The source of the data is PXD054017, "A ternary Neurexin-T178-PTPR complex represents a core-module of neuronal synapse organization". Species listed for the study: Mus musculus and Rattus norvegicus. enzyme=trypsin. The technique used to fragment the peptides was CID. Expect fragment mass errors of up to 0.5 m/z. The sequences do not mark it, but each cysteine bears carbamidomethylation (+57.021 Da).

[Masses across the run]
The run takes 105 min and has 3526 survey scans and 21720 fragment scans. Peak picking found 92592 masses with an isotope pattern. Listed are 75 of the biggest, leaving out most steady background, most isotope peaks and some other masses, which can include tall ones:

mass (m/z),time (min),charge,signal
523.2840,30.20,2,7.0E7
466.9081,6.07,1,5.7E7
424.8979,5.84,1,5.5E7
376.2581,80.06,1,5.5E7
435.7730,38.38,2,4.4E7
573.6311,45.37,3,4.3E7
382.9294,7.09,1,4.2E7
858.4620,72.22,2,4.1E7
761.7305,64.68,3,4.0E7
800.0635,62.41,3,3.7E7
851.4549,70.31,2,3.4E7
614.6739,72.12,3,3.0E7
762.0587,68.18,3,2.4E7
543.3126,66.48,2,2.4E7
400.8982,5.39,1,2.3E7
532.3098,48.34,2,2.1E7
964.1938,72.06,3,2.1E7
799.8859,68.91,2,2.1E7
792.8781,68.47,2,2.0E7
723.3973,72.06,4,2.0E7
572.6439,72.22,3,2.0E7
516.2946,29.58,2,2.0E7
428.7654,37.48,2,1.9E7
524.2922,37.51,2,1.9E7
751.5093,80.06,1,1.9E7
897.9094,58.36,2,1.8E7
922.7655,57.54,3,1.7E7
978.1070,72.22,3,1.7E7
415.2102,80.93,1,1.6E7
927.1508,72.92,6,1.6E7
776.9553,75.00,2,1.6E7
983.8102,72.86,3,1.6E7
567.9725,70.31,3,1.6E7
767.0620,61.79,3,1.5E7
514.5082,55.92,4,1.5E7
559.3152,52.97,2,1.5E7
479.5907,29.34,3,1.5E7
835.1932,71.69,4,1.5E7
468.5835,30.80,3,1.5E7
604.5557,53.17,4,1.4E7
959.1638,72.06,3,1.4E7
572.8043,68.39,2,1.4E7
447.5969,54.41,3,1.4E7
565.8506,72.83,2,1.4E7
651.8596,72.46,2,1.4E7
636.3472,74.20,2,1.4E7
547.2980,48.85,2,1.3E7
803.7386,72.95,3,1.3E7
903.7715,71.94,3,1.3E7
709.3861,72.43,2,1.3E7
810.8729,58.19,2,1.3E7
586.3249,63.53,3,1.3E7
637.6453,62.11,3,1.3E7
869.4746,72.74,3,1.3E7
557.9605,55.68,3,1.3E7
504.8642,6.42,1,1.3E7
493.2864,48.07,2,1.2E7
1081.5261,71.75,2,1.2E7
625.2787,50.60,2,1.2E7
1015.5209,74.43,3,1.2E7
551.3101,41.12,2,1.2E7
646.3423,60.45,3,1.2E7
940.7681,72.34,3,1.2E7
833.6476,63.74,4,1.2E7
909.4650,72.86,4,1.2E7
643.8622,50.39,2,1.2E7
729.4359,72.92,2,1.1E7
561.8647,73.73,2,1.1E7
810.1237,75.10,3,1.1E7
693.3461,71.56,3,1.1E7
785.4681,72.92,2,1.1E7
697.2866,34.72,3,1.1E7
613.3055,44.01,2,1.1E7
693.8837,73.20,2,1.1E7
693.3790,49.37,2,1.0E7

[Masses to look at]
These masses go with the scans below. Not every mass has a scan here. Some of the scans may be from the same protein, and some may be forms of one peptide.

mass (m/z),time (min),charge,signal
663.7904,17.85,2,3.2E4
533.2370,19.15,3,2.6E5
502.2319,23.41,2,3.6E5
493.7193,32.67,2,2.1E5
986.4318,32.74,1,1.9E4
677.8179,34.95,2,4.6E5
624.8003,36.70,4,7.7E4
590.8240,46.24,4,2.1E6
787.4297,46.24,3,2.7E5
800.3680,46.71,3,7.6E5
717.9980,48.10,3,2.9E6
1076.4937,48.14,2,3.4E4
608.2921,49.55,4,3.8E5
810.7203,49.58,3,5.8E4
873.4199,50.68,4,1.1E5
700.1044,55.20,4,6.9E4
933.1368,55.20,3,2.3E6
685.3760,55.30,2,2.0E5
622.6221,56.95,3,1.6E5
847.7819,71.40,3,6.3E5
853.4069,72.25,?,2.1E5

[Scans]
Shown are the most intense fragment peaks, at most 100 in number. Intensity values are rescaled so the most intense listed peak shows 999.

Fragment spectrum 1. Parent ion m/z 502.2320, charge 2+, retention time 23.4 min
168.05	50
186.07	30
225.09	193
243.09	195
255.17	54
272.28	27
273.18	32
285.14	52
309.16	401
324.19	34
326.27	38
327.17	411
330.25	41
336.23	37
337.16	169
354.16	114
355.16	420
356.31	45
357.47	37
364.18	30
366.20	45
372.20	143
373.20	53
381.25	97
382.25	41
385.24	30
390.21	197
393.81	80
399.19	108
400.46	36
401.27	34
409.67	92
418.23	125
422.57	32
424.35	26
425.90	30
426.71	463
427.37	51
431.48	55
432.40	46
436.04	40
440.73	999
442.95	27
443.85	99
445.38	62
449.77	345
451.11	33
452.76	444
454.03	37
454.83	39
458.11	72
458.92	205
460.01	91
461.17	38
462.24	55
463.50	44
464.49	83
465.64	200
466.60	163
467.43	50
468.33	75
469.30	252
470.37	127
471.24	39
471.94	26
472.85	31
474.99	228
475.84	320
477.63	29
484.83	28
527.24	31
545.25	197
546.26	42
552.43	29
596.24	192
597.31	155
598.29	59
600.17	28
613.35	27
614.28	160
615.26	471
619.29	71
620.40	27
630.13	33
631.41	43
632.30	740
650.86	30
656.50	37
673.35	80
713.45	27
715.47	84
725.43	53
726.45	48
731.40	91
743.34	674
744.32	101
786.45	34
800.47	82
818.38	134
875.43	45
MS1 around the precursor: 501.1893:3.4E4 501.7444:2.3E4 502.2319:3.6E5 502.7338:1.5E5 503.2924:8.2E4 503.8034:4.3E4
Ion assignments: 243.09 is y(2) +HS, 390.21 is y(3) +F, 632.30 is y(5) +QN, 731.40 is y(6) +V, 818.38 is y(7) +S, 409.67 is y(7) 2+, 875.43 is y(8) +G, 186.07 is b(2) +QG, 273.18 is b(3) +S, 372.20 is b(4) +V, 614.28 is b(6) +QN, 449.77 is b(8) 2+ +FH, 225.09 is y(2)-H2O, 615.26 is y(5)-NH3, 713.45 is y(6)-H2O, 168.05 is b(2)-H2O, 255.17 is b(3)-H2O, 354.16 is b(4)-H2O, 355.16 is b(4)-NH3, 596.24 is b(6)-H2O, 743.34 is b(7)-H2O, 356.31 is b(4)-NH3 M+1
Match: QGSVQNFHS
Confidence: 95%

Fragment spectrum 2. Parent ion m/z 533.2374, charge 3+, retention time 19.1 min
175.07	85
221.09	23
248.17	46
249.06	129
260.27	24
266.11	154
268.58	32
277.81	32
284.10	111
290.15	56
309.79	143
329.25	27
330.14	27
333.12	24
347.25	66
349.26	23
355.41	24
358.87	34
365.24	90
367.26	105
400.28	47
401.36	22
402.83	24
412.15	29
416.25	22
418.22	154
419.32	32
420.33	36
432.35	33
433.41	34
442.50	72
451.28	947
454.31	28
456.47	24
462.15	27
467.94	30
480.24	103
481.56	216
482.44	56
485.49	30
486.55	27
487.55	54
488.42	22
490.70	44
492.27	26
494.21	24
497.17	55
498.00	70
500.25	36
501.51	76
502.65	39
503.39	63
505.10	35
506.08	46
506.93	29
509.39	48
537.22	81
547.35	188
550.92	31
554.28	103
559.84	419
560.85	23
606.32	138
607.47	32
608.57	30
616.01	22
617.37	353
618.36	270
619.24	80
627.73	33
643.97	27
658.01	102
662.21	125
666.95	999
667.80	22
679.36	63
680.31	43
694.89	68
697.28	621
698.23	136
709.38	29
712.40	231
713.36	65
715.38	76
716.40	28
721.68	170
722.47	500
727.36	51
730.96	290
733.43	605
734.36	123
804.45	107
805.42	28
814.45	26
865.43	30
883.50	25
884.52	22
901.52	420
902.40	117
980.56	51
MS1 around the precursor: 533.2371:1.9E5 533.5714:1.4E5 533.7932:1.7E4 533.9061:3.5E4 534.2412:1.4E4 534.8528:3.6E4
Ion assignments: 175.07 is y(1) +R, 290.15 is y(2) +D, 418.22 is y(3) +K, 547.35 is y(4) +E, 618.36 is y(5) +A, 309.79 is y(5) 2+, 733.43 is y(6) +D, 367.26 is y(6) 2+, 804.45 is y(7) +A, 901.52 is y(8) +P, 451.28 is y(8) 2+, 559.84 is y(10) 2+ +GC, 617.37 is y(11) 2+ +N(deam), 666.95 is y(12) 2+ +V, 730.96 is y(13) 2+ +Q, 266.11 is b(2) +HQ, 365.24 is b(3) +V, 480.24 is b(4) +N(deam), 537.22 is b(5) +G, 697.28 is b(6) +C, 865.43 is b(8) +PA, 712.40 is b(13) 2+, 400.28 is y(3)-H2O, 715.38 is y(6)-H2O, 658.01 is y(12)-H2O 2+, 248.17 is b(2)-H2O, 249.06 is b(2)-NH3, 347.25 is b(3)-H2O, 419.32 is y(3) M+1, 619.24 is y(5) M+1, 698.23 is b(6) M+1, 734.36 is y(6) M+1, 805.42 is y(7) M+1, 902.40 is y(8) M+1
Match: HQVN(deam)GCPADAEKDR
Confidence: 99%

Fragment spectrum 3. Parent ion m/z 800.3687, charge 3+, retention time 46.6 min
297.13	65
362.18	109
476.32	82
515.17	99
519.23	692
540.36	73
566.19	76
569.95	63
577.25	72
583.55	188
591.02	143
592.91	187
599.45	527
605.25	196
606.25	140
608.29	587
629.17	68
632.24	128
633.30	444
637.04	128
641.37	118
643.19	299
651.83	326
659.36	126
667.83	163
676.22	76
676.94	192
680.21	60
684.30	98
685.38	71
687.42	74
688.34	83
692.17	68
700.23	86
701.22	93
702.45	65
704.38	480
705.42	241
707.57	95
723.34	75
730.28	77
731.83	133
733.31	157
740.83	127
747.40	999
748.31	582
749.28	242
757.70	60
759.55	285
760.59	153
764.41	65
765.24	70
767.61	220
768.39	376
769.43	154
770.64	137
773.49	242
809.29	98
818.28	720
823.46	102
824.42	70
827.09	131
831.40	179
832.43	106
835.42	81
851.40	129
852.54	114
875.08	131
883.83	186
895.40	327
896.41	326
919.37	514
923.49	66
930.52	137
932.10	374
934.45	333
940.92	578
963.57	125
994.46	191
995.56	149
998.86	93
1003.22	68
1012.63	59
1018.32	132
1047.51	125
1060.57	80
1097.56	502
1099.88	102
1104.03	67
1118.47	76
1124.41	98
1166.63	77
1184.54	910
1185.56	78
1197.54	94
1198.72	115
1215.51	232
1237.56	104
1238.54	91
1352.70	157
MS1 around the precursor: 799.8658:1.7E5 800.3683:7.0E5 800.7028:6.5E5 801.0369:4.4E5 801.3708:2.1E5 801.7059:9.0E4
Ion assignments: 519.23 is y(4), 633.30 is y(5) +N, 747.40 is y(6) +N, 818.28 is y(7) +A, 919.37 is y(8) +T, 1047.51 is y(9) +Q, 1118.47 is y(10) +A, 1215.51 is y(11) +P, 608.29 is y(11) 2+, 651.83 is y(12) 2+ +S, 733.31 is y(13) 2+ +Y, 934.45 is b(8), 1097.56 is b(9) +Y, 1184.54 is b(10) +S, 592.91 is b(10) 2+, 641.37 is b(11) 2+ +P, 1352.70 is b(12) +A, 676.94 is b(12) 2+, 740.83 is b(13) 2+ +Q, 827.09 is b(15) 2+ +TA, 883.83 is b(16) 2+ +N, 940.92 is b(17) 2+ +N, 730.28 is y(6)-NH3, 1197.54 is y(11)-H2O, 1166.63 is b(10)-H2O, 667.83 is b(12)-H2O 2+, 731.83 is b(13)-H2O 2+, 875.08 is b(16)-H2O 2+, 932.10 is b(17)-H2O 2+, 1060.57 is b(19)-H2O 2+, 1104.03 is b(20)-H2O 2+, 748.31 is y(6) M+1, 1185.56 is b(10) M+1
Match: RATQWGSFYSPAQTANNPCSR
Confidence: 99%

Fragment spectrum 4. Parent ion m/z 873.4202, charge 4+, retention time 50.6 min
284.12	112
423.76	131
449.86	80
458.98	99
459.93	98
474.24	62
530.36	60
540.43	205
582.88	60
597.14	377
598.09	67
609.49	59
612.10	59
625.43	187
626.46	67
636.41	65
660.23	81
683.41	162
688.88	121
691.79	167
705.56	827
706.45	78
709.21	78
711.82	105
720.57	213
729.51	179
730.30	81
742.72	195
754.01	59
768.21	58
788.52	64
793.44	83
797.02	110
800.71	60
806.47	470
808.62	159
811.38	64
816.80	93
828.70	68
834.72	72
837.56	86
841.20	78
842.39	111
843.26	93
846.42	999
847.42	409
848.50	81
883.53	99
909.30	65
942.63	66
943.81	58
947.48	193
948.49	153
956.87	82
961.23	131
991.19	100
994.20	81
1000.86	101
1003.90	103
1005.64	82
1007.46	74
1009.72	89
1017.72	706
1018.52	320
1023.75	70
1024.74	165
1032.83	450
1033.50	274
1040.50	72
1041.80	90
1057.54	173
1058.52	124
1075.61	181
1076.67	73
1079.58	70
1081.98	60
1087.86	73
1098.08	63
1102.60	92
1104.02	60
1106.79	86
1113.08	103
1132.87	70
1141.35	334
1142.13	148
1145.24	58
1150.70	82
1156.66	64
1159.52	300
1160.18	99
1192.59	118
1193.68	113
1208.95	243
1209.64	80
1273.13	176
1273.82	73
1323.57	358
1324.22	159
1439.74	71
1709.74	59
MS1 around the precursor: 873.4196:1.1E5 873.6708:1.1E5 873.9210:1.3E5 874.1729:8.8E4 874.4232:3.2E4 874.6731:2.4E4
Ion assignments: 846.42 is y(8), 947.48 is y(9) +T, 1075.61 is y(10) +Q, 729.51 is y(14) 2+, 1041.80 is y(20) 2+, 458.98 is b(9) 2+, 1079.58 is b(10) +Y, 540.43 is b(10) 2+, 1192.59 is b(11) +I, 597.14 is b(11) 2+, 625.43 is b(12) 2+ +G, 705.56 is b(13) 2+ +C, 754.01 is b(14) 2+ +P, 961.23 is b(18) 2+, 1017.72 is b(19) 2+ +L, 1159.52 is b(22) 2+ +PAD, 1208.95 is b(23) 2+ +V, 806.47 is b(23) 3+, 1156.66 is y(11)-H2O, 1439.74 is y(14)-H2O, 1323.57 is y(25) 2+ or b(25) 2+, 847.42 is y(8) M+1, 1076.67 is y(10) M+1
Match: RPPGVHNSAYIGCPSDPDLPADVQTPSSTELGR
Confidence: 99%

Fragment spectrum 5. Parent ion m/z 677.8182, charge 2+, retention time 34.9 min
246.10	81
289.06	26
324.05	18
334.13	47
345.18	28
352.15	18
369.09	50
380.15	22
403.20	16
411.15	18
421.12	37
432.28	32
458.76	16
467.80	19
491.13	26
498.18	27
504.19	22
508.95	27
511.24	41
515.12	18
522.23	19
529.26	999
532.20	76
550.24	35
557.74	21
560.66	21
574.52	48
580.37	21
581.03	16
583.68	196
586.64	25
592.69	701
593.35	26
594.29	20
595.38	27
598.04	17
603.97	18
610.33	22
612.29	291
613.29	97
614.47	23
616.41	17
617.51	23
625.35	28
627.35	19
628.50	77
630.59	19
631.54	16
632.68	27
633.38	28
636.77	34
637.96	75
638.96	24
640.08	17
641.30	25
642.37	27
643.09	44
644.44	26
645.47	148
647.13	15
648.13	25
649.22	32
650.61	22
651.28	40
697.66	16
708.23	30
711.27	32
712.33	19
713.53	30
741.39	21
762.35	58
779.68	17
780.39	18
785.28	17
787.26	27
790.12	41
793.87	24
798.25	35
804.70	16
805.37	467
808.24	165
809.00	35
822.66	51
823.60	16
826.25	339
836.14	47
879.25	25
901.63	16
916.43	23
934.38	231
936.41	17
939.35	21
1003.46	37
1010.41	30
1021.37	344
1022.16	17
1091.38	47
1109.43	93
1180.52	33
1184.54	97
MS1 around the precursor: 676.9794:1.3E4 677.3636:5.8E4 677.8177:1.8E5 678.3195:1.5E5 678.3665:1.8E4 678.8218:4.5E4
Ion assignments: 246.10 is y(2) +AR, 345.18 is y(3) +V, 432.28 is y(4) +S, 529.26 is y(5) +P, 805.37 is y(7) +EM(ox), 934.38 is y(8) +E, 1021.37 is y(9) +S, 1184.54 is y(10) +Y, 592.69 is y(10) 2+, 334.13 is b(3) +GIY, 421.12 is b(4) +S, 550.24 is b(5) +E, 826.25 is b(7) +EM(ox), 1010.41 is b(9) +PS, 1109.43 is b(10) +V, 1180.52 is b(11) +A, 787.26 is y(7)-H2O, 916.43 is y(8)-H2O, 1003.46 is y(9)-H2O, 583.68 is y(10)-H2O 2+, 532.20 is b(5)-H2O, 808.24 is b(7)-H2O, 1091.38 is b(10)-H2O, 651.28 is a(6), 798.25 is a(7)
Match: GIYSEEM(ox)PSVAR
Confidence: 98%

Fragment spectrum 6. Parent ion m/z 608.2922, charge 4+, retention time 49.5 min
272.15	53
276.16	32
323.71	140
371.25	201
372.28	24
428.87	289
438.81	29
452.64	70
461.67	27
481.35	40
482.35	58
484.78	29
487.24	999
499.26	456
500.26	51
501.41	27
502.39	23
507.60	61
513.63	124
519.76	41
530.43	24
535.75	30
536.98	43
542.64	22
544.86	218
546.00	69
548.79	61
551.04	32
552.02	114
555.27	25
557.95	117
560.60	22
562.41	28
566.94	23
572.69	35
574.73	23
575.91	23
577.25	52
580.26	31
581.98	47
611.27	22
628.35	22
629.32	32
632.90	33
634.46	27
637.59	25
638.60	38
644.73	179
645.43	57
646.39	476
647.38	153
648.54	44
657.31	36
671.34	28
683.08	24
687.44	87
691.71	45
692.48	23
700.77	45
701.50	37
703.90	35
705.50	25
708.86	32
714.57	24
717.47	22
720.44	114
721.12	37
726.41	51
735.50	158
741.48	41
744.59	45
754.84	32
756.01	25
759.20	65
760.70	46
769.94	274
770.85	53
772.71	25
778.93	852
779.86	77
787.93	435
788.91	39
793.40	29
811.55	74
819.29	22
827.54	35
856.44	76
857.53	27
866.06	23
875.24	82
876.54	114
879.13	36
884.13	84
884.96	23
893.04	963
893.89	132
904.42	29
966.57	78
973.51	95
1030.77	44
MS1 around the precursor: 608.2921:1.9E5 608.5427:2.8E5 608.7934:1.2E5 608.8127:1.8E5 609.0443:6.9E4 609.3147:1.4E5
Ion assignments: 272.15 is y(2) +PR, 371.25 is y(3) +V, 499.26 is y(4) +Q, 646.39 is y(5) +F, 323.71 is y(5) 2+, 856.44 is y(7) +PL, 428.87 is y(7) 2+, 787.93 is b(14) 2+, 557.95 is b(15) 3+ +P, 893.04 is b(16) 2+ +L, 644.73 is b(17) 3+ +F, 687.44 is b(18) 3+ +Q, 720.44 is b(19) 3+ +V, 735.50 is b(13)-H2O 2+, 778.93 is b(14)-H2O 2+, 884.13 is b(16)-H2O 2+, 372.28 is y(3) M+1, 500.26 is y(4) M+1, 647.38 is y(5) M+1, 857.53 is y(7) M+1
Match: EATHM(ox)LGHQEYSSSPLFQVPR
Confidence: 99%

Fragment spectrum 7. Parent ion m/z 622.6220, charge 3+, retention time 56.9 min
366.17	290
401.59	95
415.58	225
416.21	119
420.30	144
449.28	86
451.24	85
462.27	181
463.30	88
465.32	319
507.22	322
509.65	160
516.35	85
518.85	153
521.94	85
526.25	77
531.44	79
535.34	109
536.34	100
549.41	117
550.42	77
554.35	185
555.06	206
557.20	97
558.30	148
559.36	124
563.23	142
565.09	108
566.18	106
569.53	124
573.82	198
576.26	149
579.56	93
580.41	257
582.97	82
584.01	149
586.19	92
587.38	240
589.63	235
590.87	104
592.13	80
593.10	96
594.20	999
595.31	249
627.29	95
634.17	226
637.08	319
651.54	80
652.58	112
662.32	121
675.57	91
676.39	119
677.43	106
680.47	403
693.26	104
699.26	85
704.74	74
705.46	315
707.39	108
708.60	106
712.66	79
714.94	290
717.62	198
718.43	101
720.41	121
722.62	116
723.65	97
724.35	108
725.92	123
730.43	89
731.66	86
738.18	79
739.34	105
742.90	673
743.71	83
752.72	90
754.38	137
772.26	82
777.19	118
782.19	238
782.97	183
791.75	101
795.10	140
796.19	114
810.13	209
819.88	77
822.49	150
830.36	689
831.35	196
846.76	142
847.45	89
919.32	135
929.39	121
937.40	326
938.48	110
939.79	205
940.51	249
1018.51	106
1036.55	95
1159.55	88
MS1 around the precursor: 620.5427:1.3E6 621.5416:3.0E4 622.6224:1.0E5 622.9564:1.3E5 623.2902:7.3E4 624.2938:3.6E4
Ion assignments: 507.22 is y(5), 594.20 is y(6) +S, 707.39 is y(7) +L, 937.40 is y(9) +DD, 1036.55 is y(10) +V, 518.85 is y(10) 2+, 634.17 is b(5), 366.17 is b(6) 2+ +P, 830.36 is b(7) +V, 929.39 is b(8) +V, 465.32 is b(8) 2+, 1159.55 is b(10) +DD, 580.41 is b(10) 2+, 637.08 is b(11) 2+ +L, 680.47 is b(12) 2+ +S, 810.13 is b(15) 2+ +SGD, 576.26 is y(6)-H2O, 595.31 is y(6) M+1, 831.35 is b(7) M+1, 938.48 is y(9) M+1
Match: GHYEFPVVDDLSSGDTK
Confidence: 99%

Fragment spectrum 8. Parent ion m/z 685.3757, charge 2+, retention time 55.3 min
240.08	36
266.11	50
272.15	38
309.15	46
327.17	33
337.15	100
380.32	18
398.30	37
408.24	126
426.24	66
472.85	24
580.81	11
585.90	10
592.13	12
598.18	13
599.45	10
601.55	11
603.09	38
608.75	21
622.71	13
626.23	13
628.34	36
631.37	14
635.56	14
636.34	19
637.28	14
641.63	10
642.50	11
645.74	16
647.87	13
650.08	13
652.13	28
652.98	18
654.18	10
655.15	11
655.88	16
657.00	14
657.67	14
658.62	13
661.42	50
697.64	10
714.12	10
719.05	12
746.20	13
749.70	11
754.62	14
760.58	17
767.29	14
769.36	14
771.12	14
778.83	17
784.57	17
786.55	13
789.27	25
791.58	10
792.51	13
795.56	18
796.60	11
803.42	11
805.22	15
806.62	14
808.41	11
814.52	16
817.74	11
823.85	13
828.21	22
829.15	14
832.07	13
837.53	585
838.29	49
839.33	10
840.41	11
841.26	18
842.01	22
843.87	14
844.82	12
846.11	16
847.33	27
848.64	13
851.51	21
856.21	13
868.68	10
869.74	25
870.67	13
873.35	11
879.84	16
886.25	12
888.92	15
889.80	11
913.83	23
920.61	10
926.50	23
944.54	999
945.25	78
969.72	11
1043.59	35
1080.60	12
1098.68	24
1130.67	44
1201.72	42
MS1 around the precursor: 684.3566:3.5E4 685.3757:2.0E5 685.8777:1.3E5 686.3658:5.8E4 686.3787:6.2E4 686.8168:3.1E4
Ion assignments: 272.15 is y(2) +PR, 661.42 is y(5) +FIE, 847.33 is y(7) +SV, 944.54 is y(8) +P, 472.85 is y(8) 2+, 1043.59 is y(9) +V, 1130.67 is y(10) +S, 1201.72 is y(11) +A, 240.08 is b(3) +PAA, 327.17 is b(4) +S, 426.24 is b(5) +V, 1098.68 is b(11), 926.50 is y(8)-H2O, 309.15 is b(4)-H2O, 408.24 is b(5)-H2O, 398.30 is a(5)
Match: PAASVPSVFIEPR
Confidence: 99%

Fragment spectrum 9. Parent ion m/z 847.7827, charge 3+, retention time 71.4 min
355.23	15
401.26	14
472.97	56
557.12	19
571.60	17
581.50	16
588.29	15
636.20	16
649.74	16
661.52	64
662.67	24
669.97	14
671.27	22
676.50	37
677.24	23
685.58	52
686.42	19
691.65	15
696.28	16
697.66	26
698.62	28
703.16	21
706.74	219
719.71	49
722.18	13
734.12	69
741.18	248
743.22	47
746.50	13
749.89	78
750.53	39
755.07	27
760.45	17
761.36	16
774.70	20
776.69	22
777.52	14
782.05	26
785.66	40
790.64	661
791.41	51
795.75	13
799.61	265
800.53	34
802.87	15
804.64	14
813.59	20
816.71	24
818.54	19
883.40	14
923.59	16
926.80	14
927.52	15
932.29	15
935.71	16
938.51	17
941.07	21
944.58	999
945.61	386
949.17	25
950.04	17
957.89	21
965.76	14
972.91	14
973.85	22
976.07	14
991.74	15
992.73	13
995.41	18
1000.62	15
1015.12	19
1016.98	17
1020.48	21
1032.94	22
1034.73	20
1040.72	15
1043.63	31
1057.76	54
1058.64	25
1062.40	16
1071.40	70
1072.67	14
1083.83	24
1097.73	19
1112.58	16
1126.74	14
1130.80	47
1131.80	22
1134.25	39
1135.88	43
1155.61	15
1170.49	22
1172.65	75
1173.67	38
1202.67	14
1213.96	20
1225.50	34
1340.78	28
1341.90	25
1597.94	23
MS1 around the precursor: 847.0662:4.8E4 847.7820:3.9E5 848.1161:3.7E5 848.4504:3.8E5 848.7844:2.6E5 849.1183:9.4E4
Against scan 8, the neutral mass is about 1171.59 Da heavier. Recurring here: scan 8's y(5), y(9) and y(10).
Ion assignments: 661.52 is y(5), 1043.63 is y(9), 1130.80 is y(10) +S, 685.58 is y(13) 2+ +PAA, 743.22 is y(14) 2+ +D, 1057.76 is b(9), 1172.65 is b(10) +D, 1340.78 is b(12) +PA, 706.74 is b(13) 2+ +A, 749.89 is b(14) 2+ +S, 941.07 is b(18) 2+, 1071.40 is b(20) 2+ +FI, 1135.88 is b(21) 2+ +E, 676.50 is y(13)-H2O 2+, 813.59 is b(7)-H2O, 741.18 is b(14)-H2O 2+, 790.64 is b(15)-H2O 2+ or y(15)-H2O 2+, 799.61 is y(15) 2+ or b(15) 2+, 944.58 is y(8) or b(8), 662.67 is y(5) M+1, 1058.64 is b(9) M+1, 1131.80 is y(10) M+1, 1173.67 is b(10) M+1, 1341.90 is b(12) M+1
Match: AQM(ox)QIDKILDPAASVPSVFIEPR
Confidence: 99%

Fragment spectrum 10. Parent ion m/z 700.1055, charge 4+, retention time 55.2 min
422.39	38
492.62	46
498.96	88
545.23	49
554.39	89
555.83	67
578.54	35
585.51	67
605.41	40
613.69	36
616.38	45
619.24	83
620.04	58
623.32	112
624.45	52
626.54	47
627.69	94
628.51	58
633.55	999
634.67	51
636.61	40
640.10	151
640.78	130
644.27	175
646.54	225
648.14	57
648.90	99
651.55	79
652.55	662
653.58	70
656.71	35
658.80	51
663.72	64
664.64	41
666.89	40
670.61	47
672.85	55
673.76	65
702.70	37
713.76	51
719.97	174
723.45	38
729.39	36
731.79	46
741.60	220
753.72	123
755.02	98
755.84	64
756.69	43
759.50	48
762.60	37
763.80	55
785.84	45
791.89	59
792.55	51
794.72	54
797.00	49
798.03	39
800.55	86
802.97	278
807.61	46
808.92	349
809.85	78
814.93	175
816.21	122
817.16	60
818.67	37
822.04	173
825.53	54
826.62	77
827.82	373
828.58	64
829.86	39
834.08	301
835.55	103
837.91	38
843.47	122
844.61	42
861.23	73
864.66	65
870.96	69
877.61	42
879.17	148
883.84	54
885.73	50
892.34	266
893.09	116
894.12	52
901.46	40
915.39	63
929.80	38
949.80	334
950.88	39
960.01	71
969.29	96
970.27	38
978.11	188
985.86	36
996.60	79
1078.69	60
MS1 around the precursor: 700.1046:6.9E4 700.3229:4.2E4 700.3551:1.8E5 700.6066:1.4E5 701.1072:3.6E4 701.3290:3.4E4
Ion assignments: 996.60 is y(10), 498.96 is y(10) 2+, 741.60 is y(14) 2+, 835.55 is y(16) 2+ +ST, 879.17 is y(17) 2+ +S, 978.11 is y(19) 2+ +PT, 652.55 is y(19) 3+, 814.93 is y(24) 3+, 834.08 is y(25) 3+ +G, 623.32 is b(7), 843.47 is b(9) +GY, 949.80 is b(19) 2+, 624.45 is b(7) M+1, 844.61 is b(9) M+1
Match: GLQGPGLGYPTSSTEDLQPGHSSASLIK
Confidence: 90%

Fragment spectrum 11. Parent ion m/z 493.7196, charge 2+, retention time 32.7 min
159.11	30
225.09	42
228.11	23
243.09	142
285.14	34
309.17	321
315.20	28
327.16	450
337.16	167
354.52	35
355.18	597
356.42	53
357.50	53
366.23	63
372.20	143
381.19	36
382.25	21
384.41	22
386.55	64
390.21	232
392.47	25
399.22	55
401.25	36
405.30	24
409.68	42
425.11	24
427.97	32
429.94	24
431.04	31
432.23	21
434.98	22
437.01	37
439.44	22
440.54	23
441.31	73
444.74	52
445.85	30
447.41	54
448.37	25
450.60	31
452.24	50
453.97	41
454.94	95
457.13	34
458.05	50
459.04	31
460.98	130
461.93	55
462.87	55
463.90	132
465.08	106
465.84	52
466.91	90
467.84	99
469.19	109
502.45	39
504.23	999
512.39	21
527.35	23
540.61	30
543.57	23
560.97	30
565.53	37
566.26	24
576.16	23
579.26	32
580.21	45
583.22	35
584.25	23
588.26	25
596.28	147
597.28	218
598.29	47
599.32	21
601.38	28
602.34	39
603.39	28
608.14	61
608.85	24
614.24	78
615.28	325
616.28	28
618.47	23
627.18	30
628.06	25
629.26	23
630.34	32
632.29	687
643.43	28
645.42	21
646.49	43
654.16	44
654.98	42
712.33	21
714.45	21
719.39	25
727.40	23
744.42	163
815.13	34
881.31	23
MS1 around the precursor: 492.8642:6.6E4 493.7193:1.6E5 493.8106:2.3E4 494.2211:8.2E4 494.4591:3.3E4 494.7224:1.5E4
Against scan 1, the neutral mass is about 17.02 Da lighter. Shared peaks include that scan's y(2), y(3) and y(5). Shifted by that mass: scan 1's b(4) to 355.18, b(6) to 597.28.
Ion assignments: 243.09 is y(2) +HS, 390.21 is y(3) +F, 504.23 is y(4) +N, 632.29 is y(5) +Q, 355.18 is b(4), 597.28 is b(6) +QN, 744.42 is b(7) +F, 881.31 is b(8) +H, 225.09 is y(2)-H2O, 372.20 is y(3)-H2O, 614.24 is y(5)-H2O, 615.28 is y(5)-NH3, 337.16 is b(4)-H2O, 579.26 is b(6)-H2O, 580.21 is b(6)-NH3, 228.11 is a(3), 327.16 is a(4), 598.29 is b(6) M+1, 616.28 is y(5)-NH3 M+1
Match: (pyro)-QGSVQNFHS
Confidence: 99%

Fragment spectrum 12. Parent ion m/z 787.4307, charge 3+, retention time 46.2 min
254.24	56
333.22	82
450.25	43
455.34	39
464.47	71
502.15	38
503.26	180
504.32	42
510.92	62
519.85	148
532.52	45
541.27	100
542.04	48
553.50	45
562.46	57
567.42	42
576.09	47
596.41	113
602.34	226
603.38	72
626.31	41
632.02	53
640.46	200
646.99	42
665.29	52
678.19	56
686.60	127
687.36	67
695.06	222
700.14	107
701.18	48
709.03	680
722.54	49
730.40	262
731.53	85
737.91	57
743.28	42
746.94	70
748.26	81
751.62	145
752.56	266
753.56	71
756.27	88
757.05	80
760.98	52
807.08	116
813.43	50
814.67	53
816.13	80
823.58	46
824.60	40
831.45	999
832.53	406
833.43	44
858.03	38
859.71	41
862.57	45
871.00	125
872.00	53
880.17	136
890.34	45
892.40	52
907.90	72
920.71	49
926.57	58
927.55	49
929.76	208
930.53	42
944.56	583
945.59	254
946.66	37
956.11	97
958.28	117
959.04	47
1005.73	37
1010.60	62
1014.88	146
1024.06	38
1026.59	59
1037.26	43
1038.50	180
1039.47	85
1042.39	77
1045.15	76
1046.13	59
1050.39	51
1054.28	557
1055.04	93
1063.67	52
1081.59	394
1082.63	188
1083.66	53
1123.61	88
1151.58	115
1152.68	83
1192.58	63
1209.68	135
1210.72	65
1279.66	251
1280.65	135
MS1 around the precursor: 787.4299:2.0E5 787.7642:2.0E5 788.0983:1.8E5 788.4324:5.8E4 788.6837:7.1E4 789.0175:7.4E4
Ion assignments: 503.26 is y(5), 602.34 is y(6) +V, 730.40 is y(7) +Q, 831.45 is y(8) +T, 944.56 is y(9) +L, 1081.59 is y(10) +H, 541.27 is y(10) 2+, 1209.68 is y(11) +Q, 956.11 is y(19) 2+, 1054.28 is y(21) 2+ +PV, 450.25 is b(4), 665.29 is b(7) +GGT, 1038.50 is b(11), 519.85 is b(11) 2+, 1151.58 is b(12) +I, 1279.66 is b(13) +Q, 640.46 is b(13) 2+, 709.03 is b(14) 2+ +H, 880.17 is b(17) 2+ +LTQ, 929.76 is b(18) 2+ +V, 958.28 is b(19) 2+ +G, 1014.88 is b(20) 2+ +I, 813.43 is y(8)-H2O, 926.57 is y(9)-H2O, 596.41 is y(11)-H2O 2+, 892.40 is b(10)-H2O, 807.08 is b(16)-H2O 2+, 871.00 is b(17)-H2O 2+, 504.32 is y(5) M+1, 603.38 is y(6) M+1, 731.53 is y(7) M+1, 832.53 is y(8) M+1, 945.59 is y(9) M+1, 1039.47 is b(11) M+1, 1082.63 is y(10) M+1, 1152.68 is b(12) M+1, 1210.72 is y(11) M+1, 1280.65 is b(13) M+1
Match: PRPVGGTTGSQIQHLTQVGIASR
Confidence: 99%

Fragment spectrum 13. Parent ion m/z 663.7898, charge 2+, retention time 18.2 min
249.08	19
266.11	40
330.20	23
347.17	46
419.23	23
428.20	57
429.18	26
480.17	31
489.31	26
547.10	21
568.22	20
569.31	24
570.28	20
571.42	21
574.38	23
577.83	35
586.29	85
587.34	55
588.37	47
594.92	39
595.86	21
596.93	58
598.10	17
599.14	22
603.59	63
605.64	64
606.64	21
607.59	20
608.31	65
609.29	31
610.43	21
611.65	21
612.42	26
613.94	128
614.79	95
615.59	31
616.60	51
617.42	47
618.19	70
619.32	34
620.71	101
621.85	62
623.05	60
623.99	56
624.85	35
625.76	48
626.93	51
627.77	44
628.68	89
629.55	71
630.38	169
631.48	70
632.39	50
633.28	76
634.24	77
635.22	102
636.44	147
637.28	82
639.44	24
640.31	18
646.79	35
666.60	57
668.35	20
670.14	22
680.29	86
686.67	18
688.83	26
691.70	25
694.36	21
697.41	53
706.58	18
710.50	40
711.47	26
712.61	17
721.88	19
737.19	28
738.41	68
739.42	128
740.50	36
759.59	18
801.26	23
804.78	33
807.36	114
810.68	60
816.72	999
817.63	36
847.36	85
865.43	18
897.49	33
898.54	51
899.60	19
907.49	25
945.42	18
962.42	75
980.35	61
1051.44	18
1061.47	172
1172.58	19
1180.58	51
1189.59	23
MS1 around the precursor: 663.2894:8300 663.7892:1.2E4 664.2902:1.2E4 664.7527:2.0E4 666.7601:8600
Against scan 2, this peptide measures about 271.13 Da lighter. The peaks in common include that scan's b(2), b(4), b(6) and b(8). Moved by the same mass: scan 2's y(8) to 630.38 (y(6) here).
Ion assignments: 630.38 is y(6), 847.36 is y(8) +GC, 1061.47 is y(10) +VN(deam), 1189.59 is y(11) +Q, 266.11 is b(2) +HQ, 480.17 is b(4) +VN(deam), 697.41 is b(6) +GC, 865.43 is b(8) +PA, 980.35 is b(9) +D, 1051.44 is b(10) +A, 1180.58 is b(11) +E, 330.20 is y(3)-NH3, 586.29 is y(11)-H2O 2+, 680.29 is b(6)-NH3, 631.48 is y(6) M+1
Match: HQVN(deam)GCPADAEK
Confidence: 99%

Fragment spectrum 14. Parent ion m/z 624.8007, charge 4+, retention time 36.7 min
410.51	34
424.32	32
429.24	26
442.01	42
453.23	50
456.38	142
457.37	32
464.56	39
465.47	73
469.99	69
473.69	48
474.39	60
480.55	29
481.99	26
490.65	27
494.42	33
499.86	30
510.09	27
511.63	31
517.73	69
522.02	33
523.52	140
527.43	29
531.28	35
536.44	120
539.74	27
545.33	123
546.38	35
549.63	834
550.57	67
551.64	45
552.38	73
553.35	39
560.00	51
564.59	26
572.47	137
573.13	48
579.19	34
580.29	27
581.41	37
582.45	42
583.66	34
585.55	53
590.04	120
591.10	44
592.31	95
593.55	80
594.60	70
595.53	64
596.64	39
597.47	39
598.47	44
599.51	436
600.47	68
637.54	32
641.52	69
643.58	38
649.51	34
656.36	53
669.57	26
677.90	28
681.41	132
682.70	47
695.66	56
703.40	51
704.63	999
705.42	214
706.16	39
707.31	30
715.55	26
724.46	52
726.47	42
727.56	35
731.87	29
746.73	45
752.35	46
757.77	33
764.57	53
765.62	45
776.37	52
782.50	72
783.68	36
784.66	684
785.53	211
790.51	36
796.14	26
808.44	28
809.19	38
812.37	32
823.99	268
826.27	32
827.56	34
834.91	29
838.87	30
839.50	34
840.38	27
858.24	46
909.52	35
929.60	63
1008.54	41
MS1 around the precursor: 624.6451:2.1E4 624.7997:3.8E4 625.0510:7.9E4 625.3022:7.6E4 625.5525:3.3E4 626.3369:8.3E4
Ion assignments: 456.38 is y(4), 726.47 is y(7) +GNV, 827.56 is y(8) +T, 599.51 is y(12) 2+, 704.63 is y(14) 2+ +PL, 784.66 is y(15) 2+ +C, 523.52 is y(15) 3+, 572.47 is y(16) 3+ +M(ox), 453.23 is b(4), 552.38 is b(5) +V, 681.41 is b(6) +E, 782.50 is b(7) +T, 545.33 is b(9) 2+ +M(ox)C, 457.37 is y(4) M+1, 783.68 is b(7) M+1
Match: SHEVVETM(ox)CPLPTATTGNVHTAK
Confidence: 99%

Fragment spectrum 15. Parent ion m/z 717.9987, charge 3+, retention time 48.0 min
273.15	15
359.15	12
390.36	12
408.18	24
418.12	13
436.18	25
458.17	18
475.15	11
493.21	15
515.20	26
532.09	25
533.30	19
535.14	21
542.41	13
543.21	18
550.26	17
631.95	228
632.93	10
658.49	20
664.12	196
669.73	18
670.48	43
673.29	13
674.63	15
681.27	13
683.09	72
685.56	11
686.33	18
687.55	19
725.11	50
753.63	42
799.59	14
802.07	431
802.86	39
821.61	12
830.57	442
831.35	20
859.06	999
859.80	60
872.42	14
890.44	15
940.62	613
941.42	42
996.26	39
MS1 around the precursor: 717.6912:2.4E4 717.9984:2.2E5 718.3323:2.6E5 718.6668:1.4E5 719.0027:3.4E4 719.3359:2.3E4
Ion assignments: 631.95 is y(11) 2+, 725.11 is y(12) 2+ +W, 753.63 is y(13) 2+ +G, 802.07 is y(14) 2+ +P, 830.57 is y(15) 2+ +G, 859.06 is y(16) 2+ +G, 940.62 is y(17) 2+ +Y, 436.18 is b(4), 664.12 is y(18)-H2O 3+, 532.09 is b(6)-H2O, 408.18 is a(4)
Match: GSQYGGPGWPVYGEEEAGRR
Confidence: 90%

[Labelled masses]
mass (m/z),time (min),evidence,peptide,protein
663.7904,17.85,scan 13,HQVN(deam)GCPADAEK,Kiaa1549
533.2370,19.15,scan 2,HQVN(deam)GCPADAEKDR,Kiaa1549
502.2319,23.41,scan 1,QGSVQNFHS,Kiaa1549
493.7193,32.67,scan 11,(pyro)-QGSVQNFHS,Kiaa1549
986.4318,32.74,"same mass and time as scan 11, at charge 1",(pyro)-QGSVQNFHS,Kiaa1549
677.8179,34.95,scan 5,GIYSEEM(ox)PSVAR,Kiaa1549
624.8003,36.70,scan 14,SHEVVETM(ox)CPLPTATTGNVHTAK,Kank2
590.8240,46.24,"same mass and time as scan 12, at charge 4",PRPVGGTTGSQIQHLTQVGIASR,Kiaa1549
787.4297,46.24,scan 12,PRPVGGTTGSQIQHLTQVGIASR,Kiaa1549
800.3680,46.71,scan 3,RATQWGSFYSPAQTANNPCSR,Kiaa1549
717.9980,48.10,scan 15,GSQYGGPGWPVYGEEEAGRR,Kiaa1549
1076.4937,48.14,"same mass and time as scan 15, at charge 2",GSQYGGPGWPVYGEEEAGRR,Kiaa1549
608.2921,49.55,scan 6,EATHM(ox)LGHQEYSSSPLFQVPR,Kiaa1549
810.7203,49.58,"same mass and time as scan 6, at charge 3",EATHM(ox)LGHQEYSSSPLFQVPR,Kiaa1549
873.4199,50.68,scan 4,RPPGVHNSAYIGCPSDPDLPADVQTPSSTELGR,Kiaa1549
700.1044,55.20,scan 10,GLQGPGLGYPTSSTEDLQPGHSSASLIK,Kiaa1549
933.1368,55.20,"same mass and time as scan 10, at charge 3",GLQGPGLGYPTSSTEDLQPGHSSASLIK,Kiaa1549
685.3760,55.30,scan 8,PAASVPSVFIEPR,Kiaa1549
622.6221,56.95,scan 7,GHYEFPVVDDLSSGDTK,Kiaa1549
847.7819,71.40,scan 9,AQM(ox)QIDKILDPAASVPSVFIEPR,Kiaa1549
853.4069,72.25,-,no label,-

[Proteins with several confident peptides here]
- Scans 1, 2, 3, 4, 5, 6, 7, 8, 9, 10, 11, 12, 13 and 15: 13 peptides of UPF0606 protein KIAA1549 (Kiaa1549, Q68FD9). These scans cover residues 1532-1548, 1557-1579, 1594-1607, 1619-1651, 1719-1739, 1788-1822, 1835-1875, 1892-1919 and 1932-1940 of its 1940 residues.